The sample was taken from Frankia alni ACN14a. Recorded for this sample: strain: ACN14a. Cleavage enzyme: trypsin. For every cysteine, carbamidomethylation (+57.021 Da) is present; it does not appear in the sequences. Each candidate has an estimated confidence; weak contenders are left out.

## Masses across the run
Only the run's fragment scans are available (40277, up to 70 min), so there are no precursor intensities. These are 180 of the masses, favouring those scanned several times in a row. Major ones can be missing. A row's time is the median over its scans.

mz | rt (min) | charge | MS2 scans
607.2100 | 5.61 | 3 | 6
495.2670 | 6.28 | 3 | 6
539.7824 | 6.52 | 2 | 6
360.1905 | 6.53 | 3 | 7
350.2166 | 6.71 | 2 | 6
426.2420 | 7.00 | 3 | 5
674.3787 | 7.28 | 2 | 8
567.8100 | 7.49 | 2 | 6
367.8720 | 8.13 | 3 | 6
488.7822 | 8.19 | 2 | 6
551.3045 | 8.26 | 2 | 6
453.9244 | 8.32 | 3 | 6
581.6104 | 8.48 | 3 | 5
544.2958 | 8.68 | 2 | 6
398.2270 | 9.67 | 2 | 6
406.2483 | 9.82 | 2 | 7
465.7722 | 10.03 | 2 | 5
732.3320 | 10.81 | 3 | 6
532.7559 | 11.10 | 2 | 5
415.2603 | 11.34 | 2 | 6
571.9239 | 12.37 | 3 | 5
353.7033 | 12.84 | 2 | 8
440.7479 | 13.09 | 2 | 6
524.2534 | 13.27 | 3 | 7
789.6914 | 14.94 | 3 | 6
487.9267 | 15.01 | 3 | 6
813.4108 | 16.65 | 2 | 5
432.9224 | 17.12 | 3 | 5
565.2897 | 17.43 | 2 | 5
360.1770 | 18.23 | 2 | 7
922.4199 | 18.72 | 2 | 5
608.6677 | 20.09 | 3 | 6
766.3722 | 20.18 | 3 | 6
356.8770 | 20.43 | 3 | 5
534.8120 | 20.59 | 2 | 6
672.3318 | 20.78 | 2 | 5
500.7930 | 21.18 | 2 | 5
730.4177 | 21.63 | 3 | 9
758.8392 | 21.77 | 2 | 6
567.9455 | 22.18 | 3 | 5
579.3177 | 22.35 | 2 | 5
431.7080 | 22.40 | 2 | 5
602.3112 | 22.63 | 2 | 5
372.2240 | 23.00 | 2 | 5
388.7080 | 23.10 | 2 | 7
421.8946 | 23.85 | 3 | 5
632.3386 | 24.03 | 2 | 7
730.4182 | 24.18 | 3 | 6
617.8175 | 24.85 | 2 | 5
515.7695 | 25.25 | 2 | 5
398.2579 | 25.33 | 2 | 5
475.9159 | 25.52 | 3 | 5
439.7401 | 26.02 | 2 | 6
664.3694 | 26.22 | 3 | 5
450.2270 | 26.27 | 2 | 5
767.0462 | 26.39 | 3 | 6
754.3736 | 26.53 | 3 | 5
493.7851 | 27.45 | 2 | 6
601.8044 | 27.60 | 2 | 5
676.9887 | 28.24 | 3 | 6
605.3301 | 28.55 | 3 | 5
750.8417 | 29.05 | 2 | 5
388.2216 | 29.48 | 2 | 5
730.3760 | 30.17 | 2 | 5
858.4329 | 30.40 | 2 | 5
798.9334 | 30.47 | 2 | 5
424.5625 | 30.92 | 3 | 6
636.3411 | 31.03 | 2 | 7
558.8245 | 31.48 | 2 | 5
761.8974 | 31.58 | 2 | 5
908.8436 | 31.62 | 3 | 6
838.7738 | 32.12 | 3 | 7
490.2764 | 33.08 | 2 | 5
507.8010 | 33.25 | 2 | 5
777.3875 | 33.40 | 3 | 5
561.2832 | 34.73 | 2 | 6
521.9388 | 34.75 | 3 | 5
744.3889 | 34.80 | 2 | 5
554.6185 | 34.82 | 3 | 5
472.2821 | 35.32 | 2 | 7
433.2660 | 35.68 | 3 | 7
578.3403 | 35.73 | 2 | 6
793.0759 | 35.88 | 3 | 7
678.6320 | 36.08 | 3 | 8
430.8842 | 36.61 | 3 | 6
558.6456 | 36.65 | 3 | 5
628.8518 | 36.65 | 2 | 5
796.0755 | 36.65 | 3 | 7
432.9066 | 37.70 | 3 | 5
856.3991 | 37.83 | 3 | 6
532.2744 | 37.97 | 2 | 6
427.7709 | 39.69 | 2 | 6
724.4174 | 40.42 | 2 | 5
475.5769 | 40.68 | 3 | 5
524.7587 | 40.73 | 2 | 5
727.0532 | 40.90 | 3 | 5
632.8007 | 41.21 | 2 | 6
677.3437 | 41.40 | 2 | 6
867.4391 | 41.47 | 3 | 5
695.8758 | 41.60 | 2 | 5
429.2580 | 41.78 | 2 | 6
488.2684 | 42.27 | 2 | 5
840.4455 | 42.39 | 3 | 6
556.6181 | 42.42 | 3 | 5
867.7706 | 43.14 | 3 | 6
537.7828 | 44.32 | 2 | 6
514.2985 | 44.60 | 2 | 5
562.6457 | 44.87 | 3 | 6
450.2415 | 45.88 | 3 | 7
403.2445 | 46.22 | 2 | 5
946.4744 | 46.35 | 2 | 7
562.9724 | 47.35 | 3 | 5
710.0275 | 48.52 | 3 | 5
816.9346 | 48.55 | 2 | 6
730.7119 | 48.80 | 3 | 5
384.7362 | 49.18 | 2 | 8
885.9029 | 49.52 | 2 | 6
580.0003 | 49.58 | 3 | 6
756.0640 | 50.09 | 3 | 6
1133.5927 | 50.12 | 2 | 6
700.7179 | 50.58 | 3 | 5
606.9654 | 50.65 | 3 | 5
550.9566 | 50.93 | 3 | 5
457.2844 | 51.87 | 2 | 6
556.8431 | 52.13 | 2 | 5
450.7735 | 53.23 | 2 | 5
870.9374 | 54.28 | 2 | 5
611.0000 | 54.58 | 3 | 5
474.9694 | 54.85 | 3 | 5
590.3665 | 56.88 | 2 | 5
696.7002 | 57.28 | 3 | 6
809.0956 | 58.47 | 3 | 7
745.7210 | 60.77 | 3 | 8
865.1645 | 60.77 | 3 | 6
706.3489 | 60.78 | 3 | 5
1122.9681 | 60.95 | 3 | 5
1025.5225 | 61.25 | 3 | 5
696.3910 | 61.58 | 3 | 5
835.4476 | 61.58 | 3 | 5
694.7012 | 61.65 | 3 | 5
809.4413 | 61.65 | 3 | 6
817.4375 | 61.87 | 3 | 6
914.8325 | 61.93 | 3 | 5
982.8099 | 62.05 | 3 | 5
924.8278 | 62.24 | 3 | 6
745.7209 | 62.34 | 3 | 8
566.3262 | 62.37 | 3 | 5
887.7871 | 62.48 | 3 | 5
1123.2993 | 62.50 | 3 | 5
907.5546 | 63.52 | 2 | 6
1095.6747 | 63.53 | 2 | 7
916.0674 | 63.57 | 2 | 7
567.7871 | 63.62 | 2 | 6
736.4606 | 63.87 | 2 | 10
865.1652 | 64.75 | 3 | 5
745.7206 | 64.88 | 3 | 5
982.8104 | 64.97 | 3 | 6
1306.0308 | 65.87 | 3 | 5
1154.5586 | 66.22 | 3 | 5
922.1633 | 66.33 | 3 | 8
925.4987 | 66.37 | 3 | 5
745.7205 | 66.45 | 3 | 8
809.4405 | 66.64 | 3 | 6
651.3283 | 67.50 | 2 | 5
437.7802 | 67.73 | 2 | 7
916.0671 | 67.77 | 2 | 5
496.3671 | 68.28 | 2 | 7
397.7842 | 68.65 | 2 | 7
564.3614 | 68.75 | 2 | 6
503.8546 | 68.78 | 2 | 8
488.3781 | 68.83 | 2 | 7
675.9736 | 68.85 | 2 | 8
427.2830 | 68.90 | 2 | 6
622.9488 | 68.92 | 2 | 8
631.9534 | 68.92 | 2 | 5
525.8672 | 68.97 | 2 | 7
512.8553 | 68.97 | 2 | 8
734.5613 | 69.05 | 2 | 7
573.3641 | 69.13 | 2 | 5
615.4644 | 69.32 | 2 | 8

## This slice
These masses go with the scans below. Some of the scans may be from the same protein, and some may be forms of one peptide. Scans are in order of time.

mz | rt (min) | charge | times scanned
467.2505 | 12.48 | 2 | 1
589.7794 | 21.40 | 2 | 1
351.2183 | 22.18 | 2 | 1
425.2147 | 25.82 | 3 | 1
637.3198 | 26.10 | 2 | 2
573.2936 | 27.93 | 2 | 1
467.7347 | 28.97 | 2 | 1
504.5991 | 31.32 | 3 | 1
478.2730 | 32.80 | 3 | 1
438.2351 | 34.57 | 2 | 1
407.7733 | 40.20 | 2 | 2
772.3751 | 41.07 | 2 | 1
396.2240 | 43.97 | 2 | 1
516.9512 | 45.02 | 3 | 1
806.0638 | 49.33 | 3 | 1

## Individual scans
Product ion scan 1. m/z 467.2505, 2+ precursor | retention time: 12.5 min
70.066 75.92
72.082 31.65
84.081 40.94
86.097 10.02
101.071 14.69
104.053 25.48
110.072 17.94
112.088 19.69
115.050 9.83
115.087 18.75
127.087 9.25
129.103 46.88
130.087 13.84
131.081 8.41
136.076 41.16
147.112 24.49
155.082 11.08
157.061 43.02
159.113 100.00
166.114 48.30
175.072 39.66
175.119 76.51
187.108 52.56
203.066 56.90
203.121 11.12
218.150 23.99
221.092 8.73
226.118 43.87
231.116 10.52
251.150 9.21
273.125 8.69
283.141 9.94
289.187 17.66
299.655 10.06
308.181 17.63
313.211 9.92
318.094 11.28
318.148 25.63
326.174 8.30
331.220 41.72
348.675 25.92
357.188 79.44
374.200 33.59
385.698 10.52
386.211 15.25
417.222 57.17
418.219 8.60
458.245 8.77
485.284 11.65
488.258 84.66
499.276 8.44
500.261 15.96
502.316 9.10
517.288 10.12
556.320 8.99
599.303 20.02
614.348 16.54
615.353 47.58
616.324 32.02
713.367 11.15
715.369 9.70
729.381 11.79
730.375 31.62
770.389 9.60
Likeliest peptide: SVMVADRR 0.99
Fragment annotation: [(175.119, "y1"), (331.220, "y2"), (517.288, "y4"), (374.200, "y6²⁺"), (187.108, "b2"), (318.148, "b3"), (488.258, "b5"), (313.211, "y2-H2O"), (499.276, "y4-H2O"), (500.261, "y4-NH3"), (729.381, "y6-H2O"), (730.375, "y6-NH3"), (159.113, "a2"), (458.245, "parent-H2O²⁺"), (72.082, "V immonium"), (104.053, "M immonium"), (112.088, "R-NH3 immonium")]

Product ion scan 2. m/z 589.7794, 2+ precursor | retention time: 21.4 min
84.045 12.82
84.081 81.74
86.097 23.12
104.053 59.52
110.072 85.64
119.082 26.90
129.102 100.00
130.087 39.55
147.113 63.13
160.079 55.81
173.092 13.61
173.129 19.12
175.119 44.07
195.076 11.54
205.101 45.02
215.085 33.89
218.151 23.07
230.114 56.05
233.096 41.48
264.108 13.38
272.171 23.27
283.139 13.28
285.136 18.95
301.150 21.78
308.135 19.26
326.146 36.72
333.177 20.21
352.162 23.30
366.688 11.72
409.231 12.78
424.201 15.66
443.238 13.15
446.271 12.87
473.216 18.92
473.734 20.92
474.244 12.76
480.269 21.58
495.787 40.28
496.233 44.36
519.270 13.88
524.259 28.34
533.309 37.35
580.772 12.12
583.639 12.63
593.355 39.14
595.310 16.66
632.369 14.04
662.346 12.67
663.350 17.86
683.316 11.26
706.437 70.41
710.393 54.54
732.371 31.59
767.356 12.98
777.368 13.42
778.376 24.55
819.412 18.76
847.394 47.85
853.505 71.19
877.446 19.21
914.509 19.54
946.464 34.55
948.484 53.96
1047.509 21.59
Likeliest peptide: MTVDHVYGEK 0.99
Fragment annotation: [(147.113, "y1"), (333.177, "y3"), (595.310, "y5"), (732.371, "y6"), (366.688, "y6²⁺"), (847.394, "y7"), (424.201, "y7²⁺"), (946.464, "y8"), (473.734, "y8²⁺"), (1047.509, "y9"), (524.259, "y9²⁺"), (233.096, "b2"), (683.316, "b6"), (129.102, "y1-H2O"), (130.087, "y1-NH3"), (215.085, "b2-H2O"), (205.101, "a2"), (580.772, "parent-H2O²⁺"), (352.162, "internal VDH"), (84.045, "E-H2O immonium"), (84.081, "K-NH3 immonium"), (104.053, "M immonium"), (110.072, "H immonium")]
Probably co-isolated: STHFLLAHPR [z=2] - y1 175.119, y2 272.171, b3 326.146, y3 409.231, b4 473.216, y4 480.269, y5 593.355, y6 706.437, y7 853.505

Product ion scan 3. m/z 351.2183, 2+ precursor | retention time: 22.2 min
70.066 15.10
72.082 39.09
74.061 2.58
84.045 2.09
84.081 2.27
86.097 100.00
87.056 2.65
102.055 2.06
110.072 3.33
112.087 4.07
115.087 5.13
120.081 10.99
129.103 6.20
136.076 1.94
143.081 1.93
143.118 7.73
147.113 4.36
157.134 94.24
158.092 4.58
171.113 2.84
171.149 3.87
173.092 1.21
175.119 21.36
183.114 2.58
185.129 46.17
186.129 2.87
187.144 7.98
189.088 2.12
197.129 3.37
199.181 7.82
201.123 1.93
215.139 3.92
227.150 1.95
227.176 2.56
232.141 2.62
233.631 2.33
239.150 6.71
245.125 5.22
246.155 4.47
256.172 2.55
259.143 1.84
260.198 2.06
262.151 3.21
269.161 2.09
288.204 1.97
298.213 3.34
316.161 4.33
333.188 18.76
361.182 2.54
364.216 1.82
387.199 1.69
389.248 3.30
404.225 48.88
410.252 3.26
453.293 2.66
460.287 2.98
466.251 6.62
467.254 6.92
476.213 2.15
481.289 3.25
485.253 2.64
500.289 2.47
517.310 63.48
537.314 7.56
Likeliest peptide: ALLAASR 0.99
Fragment annotation: [(175.119, "y1"), (262.151, "y2"), (333.188, "y3"), (404.225, "y4"), (517.310, "y5"), (185.129, "b2"), (298.213, "b3"), (158.092, "y1-NH3"), (245.125, "y2-NH3"), (316.161, "y3-NH3"), (387.199, "y4-NH3"), (157.134, "a2"), (115.087, "internal AA-CO"), (143.081, "internal AA"), (199.181, "internal LL-CO"), (227.176, "internal LL"), (86.097, "L/I immonium"), (112.087, "R-NH3 immonium")]

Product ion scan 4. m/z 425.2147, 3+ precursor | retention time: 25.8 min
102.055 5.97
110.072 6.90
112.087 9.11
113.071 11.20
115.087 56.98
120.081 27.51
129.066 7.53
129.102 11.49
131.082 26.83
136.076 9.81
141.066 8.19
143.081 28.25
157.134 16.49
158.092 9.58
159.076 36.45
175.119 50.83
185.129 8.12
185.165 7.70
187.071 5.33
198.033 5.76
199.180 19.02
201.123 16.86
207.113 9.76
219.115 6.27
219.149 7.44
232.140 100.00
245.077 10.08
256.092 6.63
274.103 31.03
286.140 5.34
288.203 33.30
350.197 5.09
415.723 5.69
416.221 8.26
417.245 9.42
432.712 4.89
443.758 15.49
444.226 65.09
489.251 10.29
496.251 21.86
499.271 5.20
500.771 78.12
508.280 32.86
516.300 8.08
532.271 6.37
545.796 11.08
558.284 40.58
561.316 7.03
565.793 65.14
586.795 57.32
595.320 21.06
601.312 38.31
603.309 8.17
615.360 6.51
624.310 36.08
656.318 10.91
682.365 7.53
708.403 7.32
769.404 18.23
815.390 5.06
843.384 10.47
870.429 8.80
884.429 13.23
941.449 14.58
Likeliest peptide: TGDLGMVRPDGR 0.99
Fragment annotation: [(175.119, "y1"), (232.140, "y2"), (350.197, "y6²⁺"), (415.723, "y7²⁺"), (500.771, "y9²⁺"), (558.284, "y10²⁺"), (586.795, "y11²⁺"), (159.076, "b2"), (274.103, "b3"), (158.092, "y1-NH3"), (682.365, "y6-NH3"), (870.429, "y8-NH3"), (141.066, "b2-H2O"), (256.092, "b3-H2O"), (131.082, "a2"), (286.140, "internal GDL"), (112.087, "R-NH3 immonium")]

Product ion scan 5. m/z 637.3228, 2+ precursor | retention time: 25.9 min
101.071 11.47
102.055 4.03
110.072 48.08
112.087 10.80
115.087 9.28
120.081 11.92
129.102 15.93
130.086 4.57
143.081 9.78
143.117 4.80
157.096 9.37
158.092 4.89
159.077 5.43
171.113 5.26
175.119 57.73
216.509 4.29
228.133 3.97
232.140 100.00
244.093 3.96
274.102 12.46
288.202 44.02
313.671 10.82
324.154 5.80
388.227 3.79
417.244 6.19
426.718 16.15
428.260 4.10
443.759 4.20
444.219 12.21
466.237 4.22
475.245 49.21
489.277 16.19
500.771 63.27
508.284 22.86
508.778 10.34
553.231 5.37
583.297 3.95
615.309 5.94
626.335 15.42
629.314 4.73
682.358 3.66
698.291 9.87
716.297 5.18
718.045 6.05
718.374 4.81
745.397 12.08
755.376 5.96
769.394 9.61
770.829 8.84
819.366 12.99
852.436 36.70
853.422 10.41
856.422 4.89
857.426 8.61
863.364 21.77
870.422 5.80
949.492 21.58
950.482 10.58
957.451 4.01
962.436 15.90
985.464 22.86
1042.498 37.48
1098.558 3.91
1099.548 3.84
The same neutral mass as scan 4, in a different charge state and at about the same time. The peaks in common include scan 4's b2, b3, y1, y2 and y9²⁺.
Likeliest peptide: TGDLGMVRPDGR 0.90
Fragment annotation: [(175.119, "y1"), (232.140, "y2"), (444.219, "y4"), (500.771, "y9²⁺"), (159.077, "b2"), (274.102, "b3"), (1042.498, "b10"), (158.092, "y1-NH3"), (583.297, "y5-NH3"), (682.358, "y6-NH3"), (870.422, "y8-NH3"), (112.087, "R-NH3 immonium")]
Probably co-isolated: ADGAHTYFVPPEHTAAAR [z=3] - b3 244.093, y5 489.277, y6 626.335, b7 716.297, y7 755.376, y8 852.436, b8 863.364, b9 962.436

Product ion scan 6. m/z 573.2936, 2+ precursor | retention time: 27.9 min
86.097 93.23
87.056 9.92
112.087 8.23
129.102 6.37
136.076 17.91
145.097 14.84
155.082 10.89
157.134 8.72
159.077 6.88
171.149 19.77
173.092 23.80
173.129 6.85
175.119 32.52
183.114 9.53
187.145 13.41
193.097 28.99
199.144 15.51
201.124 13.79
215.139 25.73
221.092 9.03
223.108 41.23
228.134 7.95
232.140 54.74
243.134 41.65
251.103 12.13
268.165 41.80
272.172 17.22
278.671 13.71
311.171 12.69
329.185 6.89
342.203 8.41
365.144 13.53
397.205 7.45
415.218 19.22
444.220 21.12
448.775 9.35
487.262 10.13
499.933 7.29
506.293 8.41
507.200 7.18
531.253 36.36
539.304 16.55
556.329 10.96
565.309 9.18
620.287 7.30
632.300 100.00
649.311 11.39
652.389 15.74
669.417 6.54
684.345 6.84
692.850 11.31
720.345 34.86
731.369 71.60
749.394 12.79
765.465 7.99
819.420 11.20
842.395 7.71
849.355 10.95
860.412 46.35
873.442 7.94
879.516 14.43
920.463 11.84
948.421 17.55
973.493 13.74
Likeliest peptide: ATLEVTSPDGR 0.99
Fragment annotation: [(175.119, "y1"), (232.140, "y2"), (444.220, "y4"), (531.253, "y5"), (632.300, "y6"), (731.369, "y7"), (860.412, "y8"), (973.493, "y9"), (173.092, "b2"), (415.218, "b4"), (842.395, "y8-H2O"), (155.082, "b2-H2O"), (268.165, "b3-H2O"), (397.205, "b4-H2O"), (145.097, "a2"), (173.129, "internal VT-CO"), (183.114, "internal VT-H2O"), (187.145, "internal TL-CO"), (201.124, "internal VT"), (215.139, "internal TL"), (243.134, "internal LE"), (342.203, "internal LEV"), (86.097, "L/I immonium"), (112.087, "R-NH3 immonium")]

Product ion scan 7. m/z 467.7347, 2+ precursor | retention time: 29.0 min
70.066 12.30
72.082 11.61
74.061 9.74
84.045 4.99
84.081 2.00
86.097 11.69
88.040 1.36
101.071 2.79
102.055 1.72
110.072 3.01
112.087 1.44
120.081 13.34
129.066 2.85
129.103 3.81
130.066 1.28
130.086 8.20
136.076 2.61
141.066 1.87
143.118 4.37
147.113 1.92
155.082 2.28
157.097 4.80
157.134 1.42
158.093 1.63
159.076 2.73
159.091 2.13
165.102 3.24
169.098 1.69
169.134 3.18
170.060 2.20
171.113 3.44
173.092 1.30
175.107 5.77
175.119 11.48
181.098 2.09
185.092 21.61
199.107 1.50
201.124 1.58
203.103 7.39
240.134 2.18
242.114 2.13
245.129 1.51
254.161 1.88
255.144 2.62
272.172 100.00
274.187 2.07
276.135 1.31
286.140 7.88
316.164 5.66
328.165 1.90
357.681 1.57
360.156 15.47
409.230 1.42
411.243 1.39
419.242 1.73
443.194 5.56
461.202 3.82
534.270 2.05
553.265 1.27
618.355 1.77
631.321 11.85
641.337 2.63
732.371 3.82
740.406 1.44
Likeliest peptide: TTTPFDPR 0.99
Fragment annotation: [(175.119, "y1"), (272.172, "y2"), (534.270, "y4"), (631.321, "y5"), (316.164, "y5²⁺"), (732.371, "y6"), (203.103, "b2"), (158.093, "y1-NH3"), (254.161, "y2-H2O"), (255.144, "y2-NH3"), (357.681, "y6-H2O²⁺"), (185.092, "b2-H2O"), (286.140, "b3-H2O"), (74.061, "a1"), (175.107, "a2"), (171.113, "internal TP-CO"), (181.098, "internal TP-H2O"), (199.107, "internal TP"), (245.129, "internal PF"), (360.156, "internal PFD"), (461.202, "internal TPFD"), (70.066, "P immonium"), (88.040, "D immonium"), (112.087, "R-NH3 immonium"), (120.081, "F immonium")]

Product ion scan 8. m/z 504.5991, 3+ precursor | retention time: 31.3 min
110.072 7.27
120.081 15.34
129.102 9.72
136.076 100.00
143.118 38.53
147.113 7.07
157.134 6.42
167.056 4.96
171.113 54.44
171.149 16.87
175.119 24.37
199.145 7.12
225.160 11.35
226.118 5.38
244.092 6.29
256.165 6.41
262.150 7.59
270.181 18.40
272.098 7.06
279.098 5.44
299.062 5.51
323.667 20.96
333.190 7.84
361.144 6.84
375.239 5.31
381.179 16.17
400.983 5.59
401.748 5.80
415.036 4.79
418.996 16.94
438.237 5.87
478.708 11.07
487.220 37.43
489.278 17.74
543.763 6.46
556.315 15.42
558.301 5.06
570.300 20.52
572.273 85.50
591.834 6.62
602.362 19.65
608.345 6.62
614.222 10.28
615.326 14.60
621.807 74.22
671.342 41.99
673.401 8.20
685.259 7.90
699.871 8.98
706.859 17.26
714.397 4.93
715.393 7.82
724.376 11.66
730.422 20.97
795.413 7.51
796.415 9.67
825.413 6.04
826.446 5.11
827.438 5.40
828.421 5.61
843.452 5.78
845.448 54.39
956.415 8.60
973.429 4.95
Likeliest peptide: VAVVGLPDDERGER 0.99
Fragment annotation: [(175.119, "y1"), (323.667, "y5²⁺"), (381.179, "y6²⁺"), (973.429, "y8"), (487.220, "y8²⁺"), (543.763, "y9²⁺"), (572.273, "y10²⁺"), (621.807, "y11²⁺"), (671.342, "y12²⁺"), (706.859, "y13²⁺"), (171.113, "b2"), (270.181, "b3"), (956.415, "y8-NH3"), (478.708, "y8-NH3²⁺"), (143.118, "a2"), (171.149, "internal VV-CO"), (199.145, "internal VV"), (256.165, "internal VVG")]

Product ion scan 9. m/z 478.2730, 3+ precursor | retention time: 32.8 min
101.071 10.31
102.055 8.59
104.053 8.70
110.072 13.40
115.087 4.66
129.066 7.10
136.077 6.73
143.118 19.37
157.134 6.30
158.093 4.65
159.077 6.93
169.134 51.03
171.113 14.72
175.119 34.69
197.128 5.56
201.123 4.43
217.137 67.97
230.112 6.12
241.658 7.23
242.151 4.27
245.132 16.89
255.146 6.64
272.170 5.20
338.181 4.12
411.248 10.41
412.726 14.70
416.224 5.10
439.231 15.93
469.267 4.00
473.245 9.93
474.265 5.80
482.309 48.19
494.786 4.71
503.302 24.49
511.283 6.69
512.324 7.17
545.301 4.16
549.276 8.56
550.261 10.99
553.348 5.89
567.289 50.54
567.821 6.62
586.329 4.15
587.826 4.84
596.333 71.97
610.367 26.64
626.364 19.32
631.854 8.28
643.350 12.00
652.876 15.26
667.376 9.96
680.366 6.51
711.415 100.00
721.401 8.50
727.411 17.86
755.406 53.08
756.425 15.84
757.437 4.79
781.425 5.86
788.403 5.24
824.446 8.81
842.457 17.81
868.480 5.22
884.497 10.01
Likeliest peptide: VAAGLHQLGIGPGSR 0.99
Fragment annotation: [(175.119, "y1"), (416.224, "y4"), (473.245, "y5"), (586.329, "y6"), (643.350, "y7"), (756.425, "y8"), (884.497, "y9"), (511.283, "y10²⁺"), (567.821, "y11²⁺"), (596.333, "y12²⁺"), (631.854, "y13²⁺"), (667.376, "y14²⁺"), (171.113, "b2"), (242.151, "b3"), (158.093, "y1-NH3"), (587.826, "y12-NH3²⁺"), (143.118, "a2"), (101.071, "Q immonium"), (110.072, "H immonium")]

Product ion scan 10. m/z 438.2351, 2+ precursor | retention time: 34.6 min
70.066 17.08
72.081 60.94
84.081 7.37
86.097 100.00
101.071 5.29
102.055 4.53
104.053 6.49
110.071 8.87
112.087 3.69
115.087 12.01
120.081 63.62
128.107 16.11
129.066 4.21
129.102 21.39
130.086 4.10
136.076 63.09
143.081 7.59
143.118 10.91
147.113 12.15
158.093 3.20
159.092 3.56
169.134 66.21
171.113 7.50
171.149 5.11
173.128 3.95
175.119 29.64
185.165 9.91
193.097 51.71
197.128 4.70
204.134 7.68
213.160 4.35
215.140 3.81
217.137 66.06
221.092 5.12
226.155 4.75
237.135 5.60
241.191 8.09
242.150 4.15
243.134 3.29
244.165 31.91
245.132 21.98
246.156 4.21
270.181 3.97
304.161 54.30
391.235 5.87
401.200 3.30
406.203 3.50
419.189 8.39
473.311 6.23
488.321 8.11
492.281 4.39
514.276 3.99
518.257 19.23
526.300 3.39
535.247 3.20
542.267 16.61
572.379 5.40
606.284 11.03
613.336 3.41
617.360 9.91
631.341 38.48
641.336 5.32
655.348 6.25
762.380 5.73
Likeliest peptide: LMIVDER 0.99
Fragment annotation: [(175.119, "y1"), (304.161, "y2"), (419.189, "y3"), (518.257, "y4"), (631.341, "y5"), (762.380, "y6"), (245.132, "b2"), (158.093, "y1-NH3"), (613.336, "y5-H2O"), (217.137, "a2"), (185.165, "internal IV-CO"), (213.160, "internal IV"), (72.081, "V immonium"), (86.097, "L/I immonium"), (102.055, "E immonium"), (104.053, "M immonium"), (112.087, "R-NH3 immonium")]

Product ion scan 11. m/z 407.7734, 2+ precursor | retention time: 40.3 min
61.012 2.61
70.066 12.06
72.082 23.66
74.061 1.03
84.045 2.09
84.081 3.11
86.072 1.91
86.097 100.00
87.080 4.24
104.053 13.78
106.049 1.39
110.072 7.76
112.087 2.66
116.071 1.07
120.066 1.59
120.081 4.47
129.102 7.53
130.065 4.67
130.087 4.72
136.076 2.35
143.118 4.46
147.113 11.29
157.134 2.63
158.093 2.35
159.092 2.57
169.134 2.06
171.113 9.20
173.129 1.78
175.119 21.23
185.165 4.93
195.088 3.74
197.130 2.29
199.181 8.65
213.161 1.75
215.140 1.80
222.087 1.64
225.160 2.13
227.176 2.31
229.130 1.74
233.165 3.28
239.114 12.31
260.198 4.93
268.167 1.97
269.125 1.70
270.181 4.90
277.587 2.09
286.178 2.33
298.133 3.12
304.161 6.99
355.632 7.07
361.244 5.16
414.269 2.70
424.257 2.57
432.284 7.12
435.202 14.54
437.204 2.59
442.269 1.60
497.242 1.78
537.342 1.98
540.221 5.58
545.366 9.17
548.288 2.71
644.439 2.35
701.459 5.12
Likeliest peptide: LGVLATIK 0.99
Fragment annotation: [(147.113, "y1"), (260.198, "y2"), (361.244, "y3"), (432.284, "y4"), (545.366, "y5"), (644.439, "y6"), (701.459, "y7"), (171.113, "b2"), (270.181, "b3"), (129.102, "y1-H2O"), (130.087, "y1-NH3"), (414.269, "y4-H2O"), (537.342, "b6-H2O"), (143.118, "a2"), (185.165, "internal VL-CO"), (197.130, "internal TI-H2O"), (213.161, "internal VL"), (215.140, "internal TI"), (268.167, "internal LAT-H2O"), (286.178, "internal LAT"), (72.082, "V immonium"), (74.061, "T immonium"), (84.081, "K-NH3 immonium"), (86.097, "L/I immonium")]

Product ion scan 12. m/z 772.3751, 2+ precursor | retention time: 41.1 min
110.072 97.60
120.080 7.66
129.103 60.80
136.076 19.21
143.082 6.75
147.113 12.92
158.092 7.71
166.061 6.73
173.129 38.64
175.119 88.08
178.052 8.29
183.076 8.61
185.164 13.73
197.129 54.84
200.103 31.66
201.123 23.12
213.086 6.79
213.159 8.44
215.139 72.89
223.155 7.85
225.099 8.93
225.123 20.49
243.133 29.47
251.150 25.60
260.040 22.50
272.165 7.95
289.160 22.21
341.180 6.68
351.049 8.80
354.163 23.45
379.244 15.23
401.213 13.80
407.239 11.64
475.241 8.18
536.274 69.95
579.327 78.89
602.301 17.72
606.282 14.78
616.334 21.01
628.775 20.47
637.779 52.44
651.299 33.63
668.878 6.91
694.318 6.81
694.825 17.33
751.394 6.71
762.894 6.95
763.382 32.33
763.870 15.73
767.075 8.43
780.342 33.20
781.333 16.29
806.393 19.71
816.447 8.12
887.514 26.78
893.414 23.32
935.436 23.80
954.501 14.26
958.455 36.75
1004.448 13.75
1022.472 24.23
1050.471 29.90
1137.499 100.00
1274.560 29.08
Likeliest peptide: GVLHSDESLMWGGR 0.90
Fragment annotation: [(175.119, "y1"), (289.160, "y3"), (475.241, "y4"), (606.282, "y5"), (806.393, "y7"), (935.436, "y8"), (1050.471, "y9"), (1137.499, "y10"), (1274.560, "y11"), (637.779, "y11²⁺"), (694.318, "y12²⁺"), (407.239, "b4"), (158.092, "y1-NH3"), (628.775, "y11-H2O²⁺"), (129.103, "a2"), (379.244, "a4"), (110.072, "H immonium")]

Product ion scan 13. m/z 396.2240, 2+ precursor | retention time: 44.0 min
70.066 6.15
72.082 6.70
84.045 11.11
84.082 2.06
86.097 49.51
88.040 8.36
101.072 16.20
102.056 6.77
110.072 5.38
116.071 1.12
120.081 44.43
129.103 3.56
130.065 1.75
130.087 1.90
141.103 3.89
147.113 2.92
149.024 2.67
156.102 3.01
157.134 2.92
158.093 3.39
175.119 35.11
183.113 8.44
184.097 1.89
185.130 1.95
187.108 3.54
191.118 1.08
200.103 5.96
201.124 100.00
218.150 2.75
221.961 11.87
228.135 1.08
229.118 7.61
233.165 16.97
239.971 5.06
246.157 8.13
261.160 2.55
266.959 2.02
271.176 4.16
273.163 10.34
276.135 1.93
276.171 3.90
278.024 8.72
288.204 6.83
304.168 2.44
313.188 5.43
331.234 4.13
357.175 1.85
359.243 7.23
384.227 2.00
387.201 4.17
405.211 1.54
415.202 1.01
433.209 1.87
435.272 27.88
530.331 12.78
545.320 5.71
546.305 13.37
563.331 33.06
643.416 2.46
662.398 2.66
Likeliest peptide: EVGFALR 0.98
Fragment annotation: [(175.119, "y1"), (288.204, "y2"), (359.243, "y3"), (563.331, "y5"), (662.398, "y6"), (229.118, "b2"), (433.209, "b4"), (158.093, "y1-NH3"), (271.176, "y2-NH3"), (546.305, "y5-NH3"), (415.202, "b4-H2O"), (102.056, "a1"), (201.124, "a2"), (405.211, "a4"), (157.134, "internal AL-CO"), (185.130, "internal AL"), (276.135, "internal GFA"), (304.168, "internal VGF"), (72.082, "V immonium"), (84.045, "E-H2O immonium"), (86.097, "L/I immonium"), (120.081, "F immonium")]

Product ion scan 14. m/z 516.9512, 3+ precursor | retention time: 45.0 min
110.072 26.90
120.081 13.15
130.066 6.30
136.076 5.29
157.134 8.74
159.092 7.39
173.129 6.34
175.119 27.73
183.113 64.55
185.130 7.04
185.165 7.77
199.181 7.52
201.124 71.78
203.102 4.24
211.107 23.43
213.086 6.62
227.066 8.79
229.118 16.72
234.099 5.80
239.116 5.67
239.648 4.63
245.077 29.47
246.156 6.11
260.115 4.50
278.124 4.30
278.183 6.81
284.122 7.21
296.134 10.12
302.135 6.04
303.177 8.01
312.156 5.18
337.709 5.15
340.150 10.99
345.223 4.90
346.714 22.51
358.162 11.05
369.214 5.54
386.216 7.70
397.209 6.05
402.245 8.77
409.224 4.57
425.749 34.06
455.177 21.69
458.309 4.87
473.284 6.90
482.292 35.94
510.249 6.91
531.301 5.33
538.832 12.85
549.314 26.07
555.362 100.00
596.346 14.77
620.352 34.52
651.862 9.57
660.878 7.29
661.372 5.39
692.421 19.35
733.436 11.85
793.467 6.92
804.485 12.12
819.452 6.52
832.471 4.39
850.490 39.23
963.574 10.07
Likeliest peptide: EVEDLLGTHPLVAR 0.99
Fragment annotation: [(175.119, "y1"), (246.156, "y2"), (345.223, "y3"), (458.309, "y4"), (555.362, "y5"), (278.183, "y5²⁺"), (692.421, "y6"), (346.714, "y6²⁺"), (793.467, "y7"), (850.490, "y8"), (425.749, "y8²⁺"), (963.574, "y9"), (482.292, "y9²⁺"), (538.832, "y10²⁺"), (596.346, "y11²⁺"), (229.118, "b2"), (358.162, "b3"), (832.471, "y8-H2O"), (473.284, "y9-H2O²⁺"), (651.862, "y12-H2O²⁺"), (211.107, "b2-H2O"), (340.150, "b3-H2O"), (455.177, "b4-H2O"), (201.124, "a2"), (227.066, "internal ED-H2O"), (239.116, "internal TH"), (245.077, "internal ED"), (278.124, "internal GTH-H2O"), (296.134, "internal GTH"), (110.072, "H immonium")]
Probably co-isolated: ETALAFVAGR [z=2] - b3 302.135, y3 303.177, y4 402.245, y5 549.314, y6 620.352, y7 733.436

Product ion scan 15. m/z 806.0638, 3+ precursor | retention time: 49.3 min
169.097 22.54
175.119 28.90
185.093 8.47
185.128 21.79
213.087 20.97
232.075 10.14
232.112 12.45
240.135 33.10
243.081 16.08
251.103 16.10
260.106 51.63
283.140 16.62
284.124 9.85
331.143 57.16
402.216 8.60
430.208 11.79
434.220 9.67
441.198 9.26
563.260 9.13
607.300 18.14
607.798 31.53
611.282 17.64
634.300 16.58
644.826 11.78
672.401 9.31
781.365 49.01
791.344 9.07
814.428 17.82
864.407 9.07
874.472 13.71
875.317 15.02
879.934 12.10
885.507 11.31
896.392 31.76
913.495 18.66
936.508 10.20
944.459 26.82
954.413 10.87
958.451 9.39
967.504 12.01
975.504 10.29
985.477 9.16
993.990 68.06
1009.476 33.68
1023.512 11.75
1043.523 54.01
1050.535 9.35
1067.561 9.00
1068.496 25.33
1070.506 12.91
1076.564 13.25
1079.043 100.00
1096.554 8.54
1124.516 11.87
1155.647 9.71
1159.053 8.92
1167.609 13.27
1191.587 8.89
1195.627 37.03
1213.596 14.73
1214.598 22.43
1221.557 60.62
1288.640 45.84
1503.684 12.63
Likeliest peptide: VCAVVERVPGQPDLDFAEMQR 0.99
Fragment annotation: [(175.119, "y1"), (434.220, "y3"), (563.260, "y4"), (634.300, "y5"), (781.365, "y6"), (896.392, "y7"), (1009.476, "y8"), (1124.516, "y9"), (1221.557, "y10"), (611.282, "y10²⁺"), (1503.684, "y13"), (879.934, "y15²⁺"), (944.459, "y16²⁺"), (993.990, "y17²⁺"), (1043.523, "y18²⁺"), (1079.043, "y19²⁺"), (1159.053, "y20²⁺"), (260.106, "b2"), (331.143, "b3"), (430.208, "b4"), (814.428, "b7"), (913.495, "b8"), (1067.561, "b10"), (1195.627, "b11"), (985.477, "y17-NH3²⁺"), (1050.535, "b10-NH3"), (232.112, "a2"), (402.216, "a4"), (185.093, "internal PD-CO"), (213.087, "internal PD"), (232.075, "internal CA"), (283.140, "internal PGQ"), (441.198, "internal PDLD")]
Probably co-isolated: M(ox)DDGQSPAGLAAPDTTSDAALLER [z=3] - y6 672.401, b9 875.317, y9 975.504, y10 1076.564, y11 1191.587, y12 1288.640

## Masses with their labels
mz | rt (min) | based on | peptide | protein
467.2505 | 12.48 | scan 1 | SVMVADRR | Pyridoxamine 5'-phosphate oxidase N-terminal domain-containing protein (Q0RH21)
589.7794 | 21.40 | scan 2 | MTVDHVYGEK | Pyridoxamine 5'-phosphate oxidase N-terminal domain-containing protein (Q0RH21)
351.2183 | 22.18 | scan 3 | ALLAASR | Pyridoxamine 5'-phosphate oxidase N-terminal domain-containing protein (Q0RH21)
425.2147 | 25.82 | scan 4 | TGDLGMVRPDGR | Short-chain-fatty-acid--CoA ligase (Acyl-CoA synthetase) (FadK-like) (Q0RKF3)
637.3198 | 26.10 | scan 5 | TGDLGMVRPDGR | Short-chain-fatty-acid--CoA ligase (Acyl-CoA synthetase) (FadK-like) (Q0RKF3)
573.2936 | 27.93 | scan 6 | ATLEVTSPDGR | Pyridoxamine 5'-phosphate oxidase N-terminal domain-containing protein (Q0RH21)
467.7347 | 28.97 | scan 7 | TTTPFDPR | Pyridoxamine 5'-phosphate oxidase N-terminal domain-containing protein (Q0RH21)
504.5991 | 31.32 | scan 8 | VAVVGLPDDERGER | Short-chain-fatty-acid--CoA ligase (Acyl-CoA synthetase) (FadK-like) (Q0RKF3)
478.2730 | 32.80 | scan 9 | VAAGLHQLGIGPGSR | Short-chain-fatty-acid--CoA ligase (Acyl-CoA synthetase) (FadK-like) (Q0RKF3)
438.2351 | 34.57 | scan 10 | LMIVDER | Short-chain-fatty-acid--CoA ligase (Acyl-CoA synthetase) (FadK-like) (Q0RKF3)
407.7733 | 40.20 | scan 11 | LGVLATIK | Pyridoxamine 5'-phosphate oxidase N-terminal domain-containing protein (Q0RH21)
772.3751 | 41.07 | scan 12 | GVLHSDESLMWGGR | Short-chain-fatty-acid--CoA ligase (Acyl-CoA synthetase) (FadK-like) (Q0RKF3)
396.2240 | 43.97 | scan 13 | EVGFALR | Short-chain-fatty-acid--CoA ligase (Acyl-CoA synthetase) (FadK-like) (Q0RKF3)
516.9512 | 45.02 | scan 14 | EVEDLLGTHPLVAR | Short-chain-fatty-acid--CoA ligase (Acyl-CoA synthetase) (FadK-like) (Q0RKF3)
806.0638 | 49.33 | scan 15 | VCAVVERVPGQPDLDFAEMQR | Short-chain-fatty-acid--CoA ligase (Acyl-CoA synthetase) (FadK-like) (Q0RKF3)

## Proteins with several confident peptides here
- Scans 1, 2, 3, 6, 7 and 11: 6 peptides of Pyridoxamine 5'-phosphate oxidase N-terminal domain-containing protein (FRAAL4571, Q0RH21). These scans cover residues 2-24, 65-75, 120-127 and 132-141 of its 143 residues.
- Scans 4, 5, 8, 9, 10, 12, 13, 14 and 15: 8 peptides of Short-chain-fatty-acid--CoA ligase (Acyl-CoA synthetase) (FadK-like) (FRAAL3361, Q0RKF3). These scans cover residues 34-40, 56-70, 106-112, 188-201, 398-409 and 431-479 of its 527 residues.